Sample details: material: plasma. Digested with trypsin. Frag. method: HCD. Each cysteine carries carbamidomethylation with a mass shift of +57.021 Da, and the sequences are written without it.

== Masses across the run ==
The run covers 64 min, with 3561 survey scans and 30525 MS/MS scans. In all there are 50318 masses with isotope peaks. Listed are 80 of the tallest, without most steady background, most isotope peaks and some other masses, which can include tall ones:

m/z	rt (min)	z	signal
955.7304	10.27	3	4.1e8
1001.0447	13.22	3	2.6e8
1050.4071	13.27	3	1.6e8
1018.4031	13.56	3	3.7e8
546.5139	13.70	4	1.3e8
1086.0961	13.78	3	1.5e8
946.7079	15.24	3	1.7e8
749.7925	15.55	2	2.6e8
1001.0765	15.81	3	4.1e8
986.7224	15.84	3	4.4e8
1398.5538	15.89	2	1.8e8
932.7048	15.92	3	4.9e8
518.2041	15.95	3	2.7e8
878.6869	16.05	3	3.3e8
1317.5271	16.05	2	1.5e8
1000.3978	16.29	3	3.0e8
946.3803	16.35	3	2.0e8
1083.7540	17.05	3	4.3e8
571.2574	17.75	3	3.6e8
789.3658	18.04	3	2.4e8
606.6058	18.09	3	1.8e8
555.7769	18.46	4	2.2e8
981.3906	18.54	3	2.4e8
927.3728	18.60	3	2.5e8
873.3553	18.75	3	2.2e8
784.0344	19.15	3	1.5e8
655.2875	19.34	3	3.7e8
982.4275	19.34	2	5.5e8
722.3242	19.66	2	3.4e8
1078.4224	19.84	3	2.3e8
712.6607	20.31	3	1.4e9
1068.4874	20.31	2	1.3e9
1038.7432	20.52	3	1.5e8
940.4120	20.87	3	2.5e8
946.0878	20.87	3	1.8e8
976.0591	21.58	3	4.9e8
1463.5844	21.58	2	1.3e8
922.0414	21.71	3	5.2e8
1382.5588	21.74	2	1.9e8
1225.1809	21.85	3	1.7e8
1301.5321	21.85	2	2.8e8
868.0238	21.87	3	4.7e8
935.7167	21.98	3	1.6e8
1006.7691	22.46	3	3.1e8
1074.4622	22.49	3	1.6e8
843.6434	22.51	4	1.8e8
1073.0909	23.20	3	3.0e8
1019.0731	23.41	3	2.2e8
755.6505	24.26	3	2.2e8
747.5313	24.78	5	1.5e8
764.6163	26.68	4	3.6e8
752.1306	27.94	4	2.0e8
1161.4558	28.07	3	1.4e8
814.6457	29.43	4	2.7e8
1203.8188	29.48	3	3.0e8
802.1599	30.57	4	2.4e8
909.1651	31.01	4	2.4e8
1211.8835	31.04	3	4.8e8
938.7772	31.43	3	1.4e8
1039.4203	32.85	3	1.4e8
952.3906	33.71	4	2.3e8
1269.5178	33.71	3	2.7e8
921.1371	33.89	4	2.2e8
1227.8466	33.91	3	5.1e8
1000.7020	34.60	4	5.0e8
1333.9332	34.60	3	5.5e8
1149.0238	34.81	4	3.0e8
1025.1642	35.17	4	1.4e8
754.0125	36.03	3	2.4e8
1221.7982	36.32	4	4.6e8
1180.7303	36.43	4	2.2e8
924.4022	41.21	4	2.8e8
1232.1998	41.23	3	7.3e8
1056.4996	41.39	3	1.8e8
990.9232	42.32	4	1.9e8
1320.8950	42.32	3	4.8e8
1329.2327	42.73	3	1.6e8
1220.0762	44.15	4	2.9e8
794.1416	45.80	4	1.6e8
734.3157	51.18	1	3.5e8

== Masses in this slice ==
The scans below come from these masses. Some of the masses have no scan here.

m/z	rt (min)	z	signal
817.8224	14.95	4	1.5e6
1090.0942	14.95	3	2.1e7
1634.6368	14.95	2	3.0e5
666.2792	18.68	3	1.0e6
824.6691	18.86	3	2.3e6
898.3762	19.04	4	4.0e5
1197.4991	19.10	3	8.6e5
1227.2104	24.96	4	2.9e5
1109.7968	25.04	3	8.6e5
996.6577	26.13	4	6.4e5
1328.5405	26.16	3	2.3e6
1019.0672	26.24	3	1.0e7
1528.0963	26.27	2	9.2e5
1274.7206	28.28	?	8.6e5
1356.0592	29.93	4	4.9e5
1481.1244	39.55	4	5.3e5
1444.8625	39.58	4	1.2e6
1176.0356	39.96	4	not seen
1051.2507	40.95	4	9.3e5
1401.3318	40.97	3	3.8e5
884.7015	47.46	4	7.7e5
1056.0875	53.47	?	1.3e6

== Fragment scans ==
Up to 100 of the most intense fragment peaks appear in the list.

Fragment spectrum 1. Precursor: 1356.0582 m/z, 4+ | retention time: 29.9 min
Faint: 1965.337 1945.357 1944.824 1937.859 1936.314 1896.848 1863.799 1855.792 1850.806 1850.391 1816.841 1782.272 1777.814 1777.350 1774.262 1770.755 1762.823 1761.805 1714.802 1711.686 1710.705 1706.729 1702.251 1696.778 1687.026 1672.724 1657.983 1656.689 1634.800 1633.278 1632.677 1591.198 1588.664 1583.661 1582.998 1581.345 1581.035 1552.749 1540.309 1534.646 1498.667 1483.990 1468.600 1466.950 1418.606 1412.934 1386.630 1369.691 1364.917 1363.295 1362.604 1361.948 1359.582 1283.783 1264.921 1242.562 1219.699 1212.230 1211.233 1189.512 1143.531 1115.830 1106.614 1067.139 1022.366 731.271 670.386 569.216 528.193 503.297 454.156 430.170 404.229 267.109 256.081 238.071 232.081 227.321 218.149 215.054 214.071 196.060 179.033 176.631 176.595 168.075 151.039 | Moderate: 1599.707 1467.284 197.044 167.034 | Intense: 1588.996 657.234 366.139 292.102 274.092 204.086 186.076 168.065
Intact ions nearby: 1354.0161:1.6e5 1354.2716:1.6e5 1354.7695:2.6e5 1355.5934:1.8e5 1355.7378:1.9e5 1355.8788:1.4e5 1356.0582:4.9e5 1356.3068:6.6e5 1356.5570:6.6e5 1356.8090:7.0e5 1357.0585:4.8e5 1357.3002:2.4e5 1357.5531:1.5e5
Assignment: EHYN(HexNAc5Hex6Fuc1NeuAc1)LSAATCSPGQMCGHYTQVVWAK picked at isotope +1
Probability correct: 90%
Annotated peaks: 218.149 (y_2+), 404.229 (y_3+), 503.297 (y_4+), 1761.805 (y_15+), 267.109 (b_2+), 430.170 (b_3+), 168.065 (ox HexNAc-2H2O), 186.076 (ox HexNAc-H2O), 204.086 (ox HexNAc), 274.092 (ox NeuAc-H2O), 292.102 (ox NeuAc), 366.139 (ox HexHexNAc), 528.193 (ox Hex2HexNAc), 657.234 (ox HexHexNAcNeuAc), 1599.707 (Y1++), 1672.724 (Y1+Fuc++), 1774.262 (Y2+Fuc++), 1782.272 (Y3++), 1762.823 (y_15+ 13C)

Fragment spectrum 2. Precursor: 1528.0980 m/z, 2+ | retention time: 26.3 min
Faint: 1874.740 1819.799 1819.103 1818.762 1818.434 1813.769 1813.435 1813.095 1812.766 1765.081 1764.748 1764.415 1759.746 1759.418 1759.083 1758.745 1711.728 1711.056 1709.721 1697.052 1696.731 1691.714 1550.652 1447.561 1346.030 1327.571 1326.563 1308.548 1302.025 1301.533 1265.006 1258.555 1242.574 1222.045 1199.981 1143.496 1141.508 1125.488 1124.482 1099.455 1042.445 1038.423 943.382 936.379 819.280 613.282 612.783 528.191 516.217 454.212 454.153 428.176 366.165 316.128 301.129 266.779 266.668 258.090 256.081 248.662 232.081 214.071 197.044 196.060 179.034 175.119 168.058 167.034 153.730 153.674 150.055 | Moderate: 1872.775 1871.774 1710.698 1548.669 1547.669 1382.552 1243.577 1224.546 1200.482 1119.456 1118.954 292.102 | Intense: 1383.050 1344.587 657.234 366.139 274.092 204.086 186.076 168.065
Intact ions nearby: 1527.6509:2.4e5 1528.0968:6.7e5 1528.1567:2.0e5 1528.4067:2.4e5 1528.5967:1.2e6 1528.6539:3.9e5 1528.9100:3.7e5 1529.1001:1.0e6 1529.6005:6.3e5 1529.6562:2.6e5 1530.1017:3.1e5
Assignment: WEYCN(HexNAc4Hex5NeuAc1)LTR
Probability correct: 90%
Annotated peaks: 175.119 (y_1+), 316.128 (b_2+), 168.065 (ox HexNAc-2H2O), 186.076 (ox HexNAc-H2O), 204.086 (ox HexNAc), 274.092 (ox NeuAc-H2O), 292.102 (ox NeuAc), 366.139 (ox HexHexNAc), 528.191 (ox Hex2HexNAc), 657.234 (ox HexHexNAcNeuAc), 936.379 (Y4++), 1141.508 (Y0+), 1344.587 (Y1+), 1547.669 (Y2+), 1709.721 (Y3+), 1871.774 (Y4+), 1548.669 (Y2+ 13C), 1872.775 (Y4+ 13C)

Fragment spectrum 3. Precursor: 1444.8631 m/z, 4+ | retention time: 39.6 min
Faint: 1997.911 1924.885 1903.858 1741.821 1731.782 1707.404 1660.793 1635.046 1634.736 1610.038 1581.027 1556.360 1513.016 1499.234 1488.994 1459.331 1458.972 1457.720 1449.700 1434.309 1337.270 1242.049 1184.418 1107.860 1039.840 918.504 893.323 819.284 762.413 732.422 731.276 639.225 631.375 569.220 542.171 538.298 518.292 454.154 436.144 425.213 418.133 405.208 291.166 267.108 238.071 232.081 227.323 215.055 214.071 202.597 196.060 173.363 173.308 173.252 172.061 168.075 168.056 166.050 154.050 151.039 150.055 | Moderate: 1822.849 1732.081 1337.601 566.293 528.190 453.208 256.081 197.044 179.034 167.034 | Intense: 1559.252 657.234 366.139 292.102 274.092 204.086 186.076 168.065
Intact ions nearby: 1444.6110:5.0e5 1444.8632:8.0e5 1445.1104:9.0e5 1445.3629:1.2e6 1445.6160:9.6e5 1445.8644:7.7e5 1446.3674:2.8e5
Assignment: no reliable match

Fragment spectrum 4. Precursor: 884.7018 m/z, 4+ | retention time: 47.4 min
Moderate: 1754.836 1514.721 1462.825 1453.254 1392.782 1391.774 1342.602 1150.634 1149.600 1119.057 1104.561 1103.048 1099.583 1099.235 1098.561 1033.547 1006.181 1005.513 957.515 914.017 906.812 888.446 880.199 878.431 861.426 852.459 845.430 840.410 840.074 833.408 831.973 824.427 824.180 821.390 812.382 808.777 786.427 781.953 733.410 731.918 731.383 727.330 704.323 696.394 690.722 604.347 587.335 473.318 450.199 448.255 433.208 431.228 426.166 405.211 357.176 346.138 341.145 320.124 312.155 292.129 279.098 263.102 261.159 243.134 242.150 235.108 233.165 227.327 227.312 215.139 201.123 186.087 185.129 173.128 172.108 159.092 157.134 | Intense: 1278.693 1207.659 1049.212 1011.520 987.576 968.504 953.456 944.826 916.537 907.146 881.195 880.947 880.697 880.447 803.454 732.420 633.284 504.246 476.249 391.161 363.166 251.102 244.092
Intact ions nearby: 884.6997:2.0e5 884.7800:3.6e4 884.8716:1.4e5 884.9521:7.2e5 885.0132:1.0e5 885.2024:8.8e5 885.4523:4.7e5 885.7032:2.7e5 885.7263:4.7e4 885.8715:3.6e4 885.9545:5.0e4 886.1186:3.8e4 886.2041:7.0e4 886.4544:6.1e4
Assignment: AGDFLEANYMNLQRSYTVAIAGYALAQMGRLK
Probability correct: 99%
Annotated peaks: 473.318 (y_4+), 732.420 (y_6+), 803.454 (y_7+), 916.537 (y_8+), 987.576 (y_9+), 1150.634 (y_10+), 1207.659 (y_11+), 1278.693 (y_12+), 1391.774 (y_13+), 696.394 (y_13++), 1462.825 (y_14+), 731.918 (y_14++), 831.973 (y_16++), 808.777 (y_22+++), 852.459 (y_23+++), 906.812 (y_24+++), 944.826 (y_25+++), 968.504 (y_26+++), 1011.520 (y_27+++), 1049.212 (y_28+++), 244.092 (b_3+), 391.161 (b_4+), 504.246 (b_5+), 633.284 (b_6+), 704.323 (b_7+), 812.382 (b_14++), 587.335 (y_5-NH3+), 786.427 (y_7-NH3+), 363.166 (a_4+), 476.249 (a_5+), 880.199 (precursor-H2O++++), 880.447 (precursor-NH3++++), 157.134 (AI-CO internal), 173.128 (TV-CO internal), 185.129 (AI internal), 186.087 (AN internal), 201.123 (TV internal), 215.139 (LE-CO internal), 233.165 (FL-CO internal), 235.108 (YA internal), 242.150 (LQ internal), 243.134 (LE internal), 251.102 (SY internal), 261.159 (FL internal), 263.102 (DF internal), 292.129 (AGY internal), 320.124 (GDF internal), 405.211 (IAGY internal), 433.208 (GDFL internal), 880.697 (precursor-NH3++++ 13C), 880.947 (precursor-NH3++++ 13C2), 881.195 (precursor-NH3++++ 13C3), 1392.782 (y_13+ 13C)

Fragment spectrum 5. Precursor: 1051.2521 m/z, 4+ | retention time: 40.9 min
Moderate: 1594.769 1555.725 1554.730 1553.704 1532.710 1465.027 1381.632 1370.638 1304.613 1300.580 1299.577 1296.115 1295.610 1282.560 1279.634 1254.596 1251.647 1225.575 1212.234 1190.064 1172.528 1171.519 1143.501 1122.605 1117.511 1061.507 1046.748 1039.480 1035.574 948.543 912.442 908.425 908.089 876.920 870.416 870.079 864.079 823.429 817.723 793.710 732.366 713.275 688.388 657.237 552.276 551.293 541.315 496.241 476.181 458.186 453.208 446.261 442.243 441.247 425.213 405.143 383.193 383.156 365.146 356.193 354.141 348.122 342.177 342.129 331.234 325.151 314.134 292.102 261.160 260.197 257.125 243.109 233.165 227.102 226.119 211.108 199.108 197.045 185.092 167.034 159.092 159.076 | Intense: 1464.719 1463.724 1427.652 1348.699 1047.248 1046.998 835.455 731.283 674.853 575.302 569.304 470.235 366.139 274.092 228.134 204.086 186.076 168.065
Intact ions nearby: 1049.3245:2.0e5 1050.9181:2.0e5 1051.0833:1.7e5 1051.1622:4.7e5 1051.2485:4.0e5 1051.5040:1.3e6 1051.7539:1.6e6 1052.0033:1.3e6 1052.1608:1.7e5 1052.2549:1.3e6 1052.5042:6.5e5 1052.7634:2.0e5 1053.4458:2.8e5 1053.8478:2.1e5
Assignment: VQQNVPSGTDTGDPQSKPLGDWAAGTMDPESSIFIEDAIK
Probability correct: 99%
Annotated peaks: 260.197 (y_2+), 331.234 (y_3+), 446.261 (y_4+), 575.302 (y_5+), 688.388 (y_6+), 835.455 (y_7+), 948.543 (y_8+), 1035.574 (y_9+), 1122.605 (y_10+), 1251.647 (y_11+), 1348.699 (y_12+), 674.853 (y_12++), 1463.724 (y_13+), 732.366 (y_13++), 1594.769 (y_14+), 876.920 (y_16++), 912.442 (y_17++), 228.134 (b_2+), 356.193 (b_3+), 470.235 (b_4+), 569.304 (b_5+), 1299.577 (b_13+), 870.416 (b_17++), 1061.507 (b_21++), 1190.064 (b_23++), 1225.575 (b_24++), 1304.613 (b_26++), 1427.652 (b_28++), 211.108 (b_2-NH3+), 453.208 (b_4-NH3+), 551.293 (b_5-H2O+), 552.276 (b_5-NH3+), 1282.560 (b_13-NH3+), 1295.610 (b_26-H2O++), 442.243 (a_4+), 1046.748 (precursor-H2O++++), 1046.998 (precursor-NH3++++), 159.076 (GT internal), 185.092 (PS internal), 199.108 (PE-CO internal), 226.119 (PQ internal), 227.102 (PE internal), 233.165 (IF-CO internal), 243.109 (QN internal), 257.125 (QQ internal), 261.160 (IF internal), 314.134 (PES internal), 342.129 (DPE internal), 342.177 (QNV internal), 348.122 (TMD internal), 383.193 (PLGD internal), 405.143 (GTMD internal), 441.247 (PQSK internal), 458.186 (PSGTD internal), 159.092 (imm W), 1047.248 (precursor-NH3++++ 13C), 1296.115 (b_26-H2O++ 13C), 1300.580 (b_13+ 13C), 1464.719 (y_13+ 13C)

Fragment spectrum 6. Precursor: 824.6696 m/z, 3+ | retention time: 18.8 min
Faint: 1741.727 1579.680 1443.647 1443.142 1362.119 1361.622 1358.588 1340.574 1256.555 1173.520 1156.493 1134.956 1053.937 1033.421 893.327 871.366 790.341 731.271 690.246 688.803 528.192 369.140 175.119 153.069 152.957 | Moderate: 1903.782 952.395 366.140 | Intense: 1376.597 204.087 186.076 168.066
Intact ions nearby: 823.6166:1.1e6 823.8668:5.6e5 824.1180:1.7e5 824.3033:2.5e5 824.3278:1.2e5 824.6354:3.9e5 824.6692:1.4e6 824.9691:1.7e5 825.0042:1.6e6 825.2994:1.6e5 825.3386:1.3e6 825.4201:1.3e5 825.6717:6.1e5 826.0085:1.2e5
Assignment: unknown

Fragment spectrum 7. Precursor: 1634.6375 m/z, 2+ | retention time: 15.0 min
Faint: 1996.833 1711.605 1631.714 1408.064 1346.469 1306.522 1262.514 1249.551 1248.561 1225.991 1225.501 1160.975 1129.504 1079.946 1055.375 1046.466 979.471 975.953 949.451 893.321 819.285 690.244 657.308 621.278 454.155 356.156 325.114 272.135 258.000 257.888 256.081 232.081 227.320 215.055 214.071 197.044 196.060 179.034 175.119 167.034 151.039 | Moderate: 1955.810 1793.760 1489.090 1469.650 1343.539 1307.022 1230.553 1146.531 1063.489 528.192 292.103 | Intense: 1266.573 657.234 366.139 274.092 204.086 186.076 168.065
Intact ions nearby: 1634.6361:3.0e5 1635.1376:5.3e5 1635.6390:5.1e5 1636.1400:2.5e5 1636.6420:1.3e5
Assignment: N(HexNAc4Hex5NeuAc2)GTAVCATNR
Probability correct: 90%
Annotated peaks: 175.119 (y_1+), 621.278 (y_5+), 949.451 (y_9+), 272.135 (y_2-NH3+), 168.065 (ox HexNAc-2H2O), 186.076 (ox HexNAc-H2O), 204.086 (ox HexNAc), 274.092 (ox NeuAc-H2O), 292.103 (ox NeuAc), 366.139 (ox HexHexNAc), 528.192 (ox Hex2HexNAc), 657.234 (ox HexHexNAcNeuAc), 1063.489 (Y0+), 1266.573 (Y1+), 1469.650 (Y2+), 1631.714 (Y3+), 1793.760 (Y4+), 1955.810 (Y5+)

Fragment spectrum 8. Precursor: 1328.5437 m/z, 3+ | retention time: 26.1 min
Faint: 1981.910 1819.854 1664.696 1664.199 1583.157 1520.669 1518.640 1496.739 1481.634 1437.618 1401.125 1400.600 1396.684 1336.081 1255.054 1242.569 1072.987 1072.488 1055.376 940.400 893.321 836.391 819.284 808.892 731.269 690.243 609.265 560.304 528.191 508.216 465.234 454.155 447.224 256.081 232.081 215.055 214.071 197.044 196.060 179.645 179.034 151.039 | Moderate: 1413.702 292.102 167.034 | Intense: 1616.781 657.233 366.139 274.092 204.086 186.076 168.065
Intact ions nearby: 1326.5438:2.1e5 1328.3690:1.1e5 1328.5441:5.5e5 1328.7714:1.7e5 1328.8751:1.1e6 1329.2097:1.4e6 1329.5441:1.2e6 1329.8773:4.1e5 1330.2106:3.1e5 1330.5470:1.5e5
Assignment: ITYSIVQTN(HexNAc5Hex6NeuAc2)CSK
Probability correct: 90%
Annotated peaks: 508.216 (y_4+), 609.265 (y_5+), 836.391 (y_7+), 465.234 (b_4+), 447.224 (b_4-H2O+), 560.304 (b_5-H2O+), 168.065 (ox HexNAc-2H2O), 186.076 (ox HexNAc-H2O), 204.086 (ox HexNAc), 274.092 (ox NeuAc-H2O), 292.102 (ox NeuAc), 366.139 (ox HexHexNAc), 528.191 (ox Hex2HexNAc), 657.233 (ox HexHexNAcNeuAc), 808.892 (Y1++), 1072.488 (Y4++), 1413.702 (Y0+), 1616.781 (Y1+), 1819.854 (Y2+), 1981.910 (Y3+), 1072.987 (Y4++ 13C)

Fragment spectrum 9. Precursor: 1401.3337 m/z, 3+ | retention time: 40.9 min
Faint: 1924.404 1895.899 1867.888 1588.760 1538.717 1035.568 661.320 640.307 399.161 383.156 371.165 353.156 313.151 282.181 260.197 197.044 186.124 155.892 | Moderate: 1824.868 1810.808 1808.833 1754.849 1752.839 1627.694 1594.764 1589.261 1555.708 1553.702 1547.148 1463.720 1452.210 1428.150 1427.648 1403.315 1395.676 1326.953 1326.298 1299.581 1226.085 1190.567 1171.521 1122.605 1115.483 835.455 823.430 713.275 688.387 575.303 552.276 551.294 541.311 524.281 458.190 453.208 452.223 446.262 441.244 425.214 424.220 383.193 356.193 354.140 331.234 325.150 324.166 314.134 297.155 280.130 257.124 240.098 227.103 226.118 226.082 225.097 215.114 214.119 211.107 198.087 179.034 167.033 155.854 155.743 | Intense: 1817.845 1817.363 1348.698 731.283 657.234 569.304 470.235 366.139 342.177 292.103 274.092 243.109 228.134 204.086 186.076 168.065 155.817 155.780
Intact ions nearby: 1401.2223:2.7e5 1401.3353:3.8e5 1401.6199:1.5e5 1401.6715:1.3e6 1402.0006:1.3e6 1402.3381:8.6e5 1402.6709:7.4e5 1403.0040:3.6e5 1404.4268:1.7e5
Same neutral mass as scan 5, in a different charge state and at about the same time. Shared peaks include that scan's y_5+, y_6+, y_7+, y_9+, y_10+, y_12+, y_13+ and y_14+.
Assignment: VQQNVPSGTDTGDPQSKPLGDWAAGTMDPESSIFIEDAIK
Probability correct: 90%
Annotated peaks: 260.197 (y_2+), 331.234 (y_3+), 446.262 (y_4+), 575.303 (y_5+), 688.387 (y_6+), 835.455 (y_7+), 1035.568 (y_9+), 1122.605 (y_10+), 1348.698 (y_12+), 1463.720 (y_13+), 1594.764 (y_14+), 1752.839 (y_16+), 1452.210 (y_27++), 1588.760 (y_30++), 1817.363 (y_35++), 228.134 (b_2+), 356.193 (b_3+), 470.235 (b_4+), 569.304 (b_5+), 1299.581 (b_13+), 1427.648 (b_28++), 1808.833 (y_35-NH3++), 211.107 (b_2-NH3+), 452.223 (b_4-H2O+), 453.208 (b_4-NH3+), 551.294 (b_5-H2O+), 552.276 (b_5-NH3+), 541.311 (a_5+), 313.151 (PQS internal), 314.134 (PES internal), 342.177 (QNV internal), 371.165 (QQN internal), 383.193 (PLGD internal), 441.244 (PQSK internal), 458.190 (PSGTD internal), 640.307 (PLGDWA internal), 661.320 (PESSIF internal), 1428.150 (b_28++ 13C), 1589.261 (y_30++ 13C)

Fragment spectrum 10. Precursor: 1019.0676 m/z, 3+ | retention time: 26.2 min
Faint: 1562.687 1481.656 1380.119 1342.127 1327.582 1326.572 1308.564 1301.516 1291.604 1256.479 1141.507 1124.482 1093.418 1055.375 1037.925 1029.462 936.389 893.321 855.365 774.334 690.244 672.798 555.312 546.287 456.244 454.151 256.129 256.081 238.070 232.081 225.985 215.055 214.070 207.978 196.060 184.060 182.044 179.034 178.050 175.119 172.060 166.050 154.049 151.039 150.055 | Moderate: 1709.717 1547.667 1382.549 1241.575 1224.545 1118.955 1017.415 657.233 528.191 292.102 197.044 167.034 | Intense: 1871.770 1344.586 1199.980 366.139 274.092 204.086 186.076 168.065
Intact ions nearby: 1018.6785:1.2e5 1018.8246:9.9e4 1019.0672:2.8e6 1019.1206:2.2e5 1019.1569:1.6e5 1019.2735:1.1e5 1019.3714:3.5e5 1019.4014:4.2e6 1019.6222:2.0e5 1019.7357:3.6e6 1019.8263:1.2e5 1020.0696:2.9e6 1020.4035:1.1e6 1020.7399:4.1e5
Assignment: unassigned

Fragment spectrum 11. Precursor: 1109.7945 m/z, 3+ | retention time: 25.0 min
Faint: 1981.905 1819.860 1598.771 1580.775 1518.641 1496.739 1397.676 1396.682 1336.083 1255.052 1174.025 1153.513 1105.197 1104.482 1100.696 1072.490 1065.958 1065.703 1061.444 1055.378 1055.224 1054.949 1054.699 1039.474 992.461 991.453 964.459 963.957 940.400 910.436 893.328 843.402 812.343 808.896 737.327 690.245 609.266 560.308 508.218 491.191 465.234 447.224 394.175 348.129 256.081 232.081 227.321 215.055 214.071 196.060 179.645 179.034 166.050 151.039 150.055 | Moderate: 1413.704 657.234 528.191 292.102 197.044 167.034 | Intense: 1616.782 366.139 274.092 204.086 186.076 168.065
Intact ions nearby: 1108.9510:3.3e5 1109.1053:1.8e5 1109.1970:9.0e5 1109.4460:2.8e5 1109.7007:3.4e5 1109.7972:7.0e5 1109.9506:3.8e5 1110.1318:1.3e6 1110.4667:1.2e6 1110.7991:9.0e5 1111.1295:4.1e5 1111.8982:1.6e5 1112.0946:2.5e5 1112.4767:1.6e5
Assignment: ITYSIVQTN(HexNAc4Hex5NeuAc1)CSK
Probability correct: 90%
Annotated peaks: 394.175 (y_3+), 508.218 (y_4+), 609.266 (y_5+), 737.327 (y_6+), 465.234 (b_4+), 491.191 (y_4-NH3+), 447.224 (b_4-H2O+), 560.308 (b_5-H2O+), 168.065 (ox HexNAc-2H2O), 186.076 (ox HexNAc-H2O), 204.086 (ox HexNAc), 274.092 (ox NeuAc-H2O), 292.102 (ox NeuAc), 366.139 (ox HexHexNAc), 528.191 (ox Hex2HexNAc), 657.234 (ox HexHexNAcNeuAc), 808.896 (Y1++), 910.436 (Y2++), 991.453 (Y3++), 1072.490 (Y4++), 1153.513 (Y5++), 1413.704 (Y0+), 1616.782 (Y1+), 1819.860 (Y2+), 1981.905 (Y3+)

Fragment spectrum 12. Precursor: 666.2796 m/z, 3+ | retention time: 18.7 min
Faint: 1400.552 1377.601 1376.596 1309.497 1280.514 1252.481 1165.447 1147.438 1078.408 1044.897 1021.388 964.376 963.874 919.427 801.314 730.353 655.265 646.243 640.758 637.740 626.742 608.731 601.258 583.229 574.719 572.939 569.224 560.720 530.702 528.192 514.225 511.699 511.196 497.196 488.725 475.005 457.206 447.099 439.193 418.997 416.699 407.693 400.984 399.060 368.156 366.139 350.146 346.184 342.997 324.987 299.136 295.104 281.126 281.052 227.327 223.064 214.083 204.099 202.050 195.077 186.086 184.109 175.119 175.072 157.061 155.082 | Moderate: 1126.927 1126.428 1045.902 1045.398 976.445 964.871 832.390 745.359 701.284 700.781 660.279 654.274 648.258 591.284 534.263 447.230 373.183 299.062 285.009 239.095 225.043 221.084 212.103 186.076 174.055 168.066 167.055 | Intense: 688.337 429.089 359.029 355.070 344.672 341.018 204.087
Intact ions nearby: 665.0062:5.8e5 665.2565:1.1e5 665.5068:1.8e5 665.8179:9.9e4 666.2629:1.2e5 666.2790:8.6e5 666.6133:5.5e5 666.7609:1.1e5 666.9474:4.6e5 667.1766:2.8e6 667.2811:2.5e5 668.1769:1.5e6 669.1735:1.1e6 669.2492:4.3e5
Assignment: MENSDSNDKGSGDQSAAQR
Probability correct: 60%
Annotated peaks: 175.119 (y_1+), 832.390 (y_8+), 416.699 (y_8++), 919.427 (y_9+), 976.445 (y_10+), 488.725 (y_10++), 1021.388 (b_9+), 511.196 (b_9++), 1078.408 (b_10+), 1165.447 (b_11+), 583.229 (b_11++), 407.693 (y_8-H2O++), 530.702 (b_10-H2O++), 1147.438 (b_11-H2O+), 660.279 (precursor-H2O+++), 511.699 (b_9++ 13C)

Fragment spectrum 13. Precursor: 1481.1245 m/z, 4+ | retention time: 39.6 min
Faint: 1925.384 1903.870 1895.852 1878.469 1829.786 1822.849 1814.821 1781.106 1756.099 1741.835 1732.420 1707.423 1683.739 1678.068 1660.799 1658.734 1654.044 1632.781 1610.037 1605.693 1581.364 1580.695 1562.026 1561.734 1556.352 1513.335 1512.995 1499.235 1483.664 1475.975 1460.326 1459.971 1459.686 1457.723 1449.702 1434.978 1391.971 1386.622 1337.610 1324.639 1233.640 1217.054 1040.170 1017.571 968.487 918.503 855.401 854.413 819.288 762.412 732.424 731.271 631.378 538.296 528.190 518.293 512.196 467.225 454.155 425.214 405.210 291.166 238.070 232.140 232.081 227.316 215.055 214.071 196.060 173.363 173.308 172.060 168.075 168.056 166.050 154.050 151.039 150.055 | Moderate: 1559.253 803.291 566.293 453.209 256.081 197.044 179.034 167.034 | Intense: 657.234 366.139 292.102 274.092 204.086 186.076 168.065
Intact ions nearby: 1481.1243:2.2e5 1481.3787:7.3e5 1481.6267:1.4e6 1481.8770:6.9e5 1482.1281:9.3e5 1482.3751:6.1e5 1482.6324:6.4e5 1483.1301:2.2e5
Assignment: VSEHIPVYQQEENQTDVWTLLNGSK with an N-glycan of composition HexNAc5Hex6Fuc1NeuAc3 (+3007.058 Da) (unlocalised)
Probability correct: 90%
Annotated peaks: 291.166 (y_3+), 405.210 (y_4+), 518.293 (y_5+), 631.378 (y_6+), 732.424 (y_7+), 918.503 (y_8+), 1017.571 (y_9+), 1233.640 (y_11+), 453.209 (b_4+), 566.293 (b_5+), 762.412 (b_7+), 425.214 (a_4+), 538.296 (a_5+), 168.065 (ox HexNAc-2H2O), 186.076 (ox HexNAc-H2O), 204.086 (ox HexNAc), 274.092 (ox NeuAc-H2O), 292.102 (ox NeuAc), 366.139 (ox HexHexNAc), 512.196 (ox HexHexNAcFuc), 528.190 (ox Hex2HexNAc), 657.234 (ox HexHexNAcNeuAc), 1559.253 (Y1++), 1660.799 (Y2++), 1822.849 (Y4++), 1903.870 (Y5++), 467.225 (SEHI internal)

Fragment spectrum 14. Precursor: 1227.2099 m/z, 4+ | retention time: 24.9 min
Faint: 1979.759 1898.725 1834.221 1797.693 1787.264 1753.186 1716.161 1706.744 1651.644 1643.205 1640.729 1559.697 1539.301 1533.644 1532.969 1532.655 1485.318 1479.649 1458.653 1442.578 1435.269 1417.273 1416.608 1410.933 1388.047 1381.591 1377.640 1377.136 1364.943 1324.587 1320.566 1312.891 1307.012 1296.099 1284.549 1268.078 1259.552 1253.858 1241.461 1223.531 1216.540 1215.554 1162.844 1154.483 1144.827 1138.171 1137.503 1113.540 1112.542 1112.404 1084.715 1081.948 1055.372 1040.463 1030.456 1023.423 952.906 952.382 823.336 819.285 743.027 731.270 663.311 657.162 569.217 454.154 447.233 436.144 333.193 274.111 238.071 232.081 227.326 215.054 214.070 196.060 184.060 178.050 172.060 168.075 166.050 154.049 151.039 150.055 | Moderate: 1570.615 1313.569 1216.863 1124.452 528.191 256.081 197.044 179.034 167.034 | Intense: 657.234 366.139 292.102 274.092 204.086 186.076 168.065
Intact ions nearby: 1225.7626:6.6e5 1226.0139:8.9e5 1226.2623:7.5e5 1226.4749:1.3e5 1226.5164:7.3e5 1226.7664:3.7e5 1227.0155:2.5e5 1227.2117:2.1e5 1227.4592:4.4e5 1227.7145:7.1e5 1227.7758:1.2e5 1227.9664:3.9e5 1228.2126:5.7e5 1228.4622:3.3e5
Assignment: ISN(HexNAc5Hex6NeuAc3)SSDTVECECSENWK
Probability correct: 90%
Annotated peaks: 333.193 (y_2+), 447.233 (y_3+), 663.311 (y_5+), 823.336 (y_6+), 952.382 (y_7+), 1112.404 (y_8+), 1241.461 (y_9+), 1898.725 (b_16+), 168.065 (ox HexNAc-2H2O), 186.076 (ox HexNAc-H2O), 204.086 (ox HexNAc), 274.092 (ox NeuAc-H2O), 292.102 (ox NeuAc), 366.139 (ox HexHexNAc), 528.191 (ox Hex2HexNAc), 657.234 (ox HexHexNAcNeuAc), 1124.452 (Y1++), 1307.012 (Y3++), 1388.047 (Y4++)

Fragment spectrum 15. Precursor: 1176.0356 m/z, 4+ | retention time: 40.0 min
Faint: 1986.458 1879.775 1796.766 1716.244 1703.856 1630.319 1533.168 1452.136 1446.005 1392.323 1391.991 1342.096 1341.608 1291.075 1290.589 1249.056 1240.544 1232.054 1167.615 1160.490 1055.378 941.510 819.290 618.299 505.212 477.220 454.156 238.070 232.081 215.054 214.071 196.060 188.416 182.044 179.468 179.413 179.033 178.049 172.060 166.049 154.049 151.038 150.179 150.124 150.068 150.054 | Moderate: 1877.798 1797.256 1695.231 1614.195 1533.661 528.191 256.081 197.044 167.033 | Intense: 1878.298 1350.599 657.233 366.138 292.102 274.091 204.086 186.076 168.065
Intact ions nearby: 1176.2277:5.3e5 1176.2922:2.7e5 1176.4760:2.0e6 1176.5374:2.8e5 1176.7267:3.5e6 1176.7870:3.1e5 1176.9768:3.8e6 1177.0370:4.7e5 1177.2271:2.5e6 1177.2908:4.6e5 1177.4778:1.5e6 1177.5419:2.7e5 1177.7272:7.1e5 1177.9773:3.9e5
Assignment: no reliable match

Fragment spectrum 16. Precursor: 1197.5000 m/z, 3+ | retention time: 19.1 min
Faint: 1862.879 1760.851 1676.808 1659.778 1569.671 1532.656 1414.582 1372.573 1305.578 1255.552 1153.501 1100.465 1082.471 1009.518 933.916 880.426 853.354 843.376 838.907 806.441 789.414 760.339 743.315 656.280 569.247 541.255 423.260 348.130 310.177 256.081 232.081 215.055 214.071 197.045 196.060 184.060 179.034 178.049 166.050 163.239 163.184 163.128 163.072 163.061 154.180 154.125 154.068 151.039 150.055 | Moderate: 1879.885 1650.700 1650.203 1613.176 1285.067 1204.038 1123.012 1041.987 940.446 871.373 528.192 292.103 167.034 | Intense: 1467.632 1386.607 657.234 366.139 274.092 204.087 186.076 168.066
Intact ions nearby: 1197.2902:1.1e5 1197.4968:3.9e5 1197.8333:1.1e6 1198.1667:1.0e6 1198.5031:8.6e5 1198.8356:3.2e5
Assignment: VTACHSSQPN(HexNAc4Hex5NeuAc1)ATLYK
Probability correct: 90%
Annotated peaks: 310.177 (y_2+), 423.260 (y_3+), 806.441 (y_7+), 569.247 (b_5+), 656.280 (b_6+), 743.315 (b_7+), 871.373 (b_8+), 1082.471 (b_10+), 1153.501 (b_11+), 789.414 (y_7-NH3+), 853.354 (b_8-H2O+), 541.255 (a_5+), 843.376 (a_8+), 168.066 (ox HexNAc-2H2O), 186.076 (ox HexNAc-H2O), 204.087 (ox HexNAc), 274.092 (ox NeuAc-H2O), 292.103 (ox NeuAc), 366.139 (ox HexHexNAc), 528.192 (ox Hex2HexNAc), 657.234 (ox HexHexNAcNeuAc), 838.907 (Y0++), 940.446 (Y1++), 1041.987 (Y2++), 1123.012 (Y3++), 1204.038 (Y4++), 1285.067 (Y5++), 1676.808 (Y0+), 1879.885 (Y1+)

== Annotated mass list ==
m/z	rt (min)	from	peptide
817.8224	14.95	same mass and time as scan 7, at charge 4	N(HexNAc4Hex5NeuAc2)GTAVCATNR
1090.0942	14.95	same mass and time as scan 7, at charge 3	N(HexNAc4Hex5NeuAc2)GTAVCATNR
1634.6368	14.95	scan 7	N(HexNAc4Hex5NeuAc2)GTAVCATNR
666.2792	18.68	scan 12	MENSDSNDKGSGDQSAAQR (uncertain)
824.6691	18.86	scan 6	unlabelled
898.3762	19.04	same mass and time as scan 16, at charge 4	VTACHSSQPN(HexNAc4Hex5NeuAc1)ATLYK
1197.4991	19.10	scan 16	VTACHSSQPN(HexNAc4Hex5NeuAc1)ATLYK
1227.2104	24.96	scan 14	ISN(HexNAc5Hex6NeuAc3)SSDTVECECSENWK
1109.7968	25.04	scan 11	ITYSIVQTN(HexNAc4Hex5NeuAc1)CSK
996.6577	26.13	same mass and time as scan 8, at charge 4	ITYSIVQTN(HexNAc5Hex6NeuAc2)CSK
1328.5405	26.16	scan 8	ITYSIVQTN(HexNAc5Hex6NeuAc2)CSK
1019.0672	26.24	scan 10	unlabelled
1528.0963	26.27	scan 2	WEYCN(HexNAc4Hex5NeuAc1)LTR
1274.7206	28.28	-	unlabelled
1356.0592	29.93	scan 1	EHYN(HexNAc5Hex6Fuc1NeuAc1)LSAATCSPGQMCGHYTQVVWAK picked at isotope +1
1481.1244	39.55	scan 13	VSEHIPVYQQEENQTDVWTLLNGSK and an N-glycan of composition HexNAc5Hex6Fuc1NeuAc3 (+3007.058 Da), position not fixed by the fragments
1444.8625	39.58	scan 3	unlabelled
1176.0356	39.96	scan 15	unlabelled
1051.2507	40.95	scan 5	VQQNVPSGTDTGDPQSKPLGDWAAGTMDPESSIFIEDAIK
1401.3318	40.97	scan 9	VQQNVPSGTDTGDPQSKPLGDWAAGTMDPESSIFIEDAIK
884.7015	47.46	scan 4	AGDFLEANYMNLQRSYTVAIAGYALAQMGRLK
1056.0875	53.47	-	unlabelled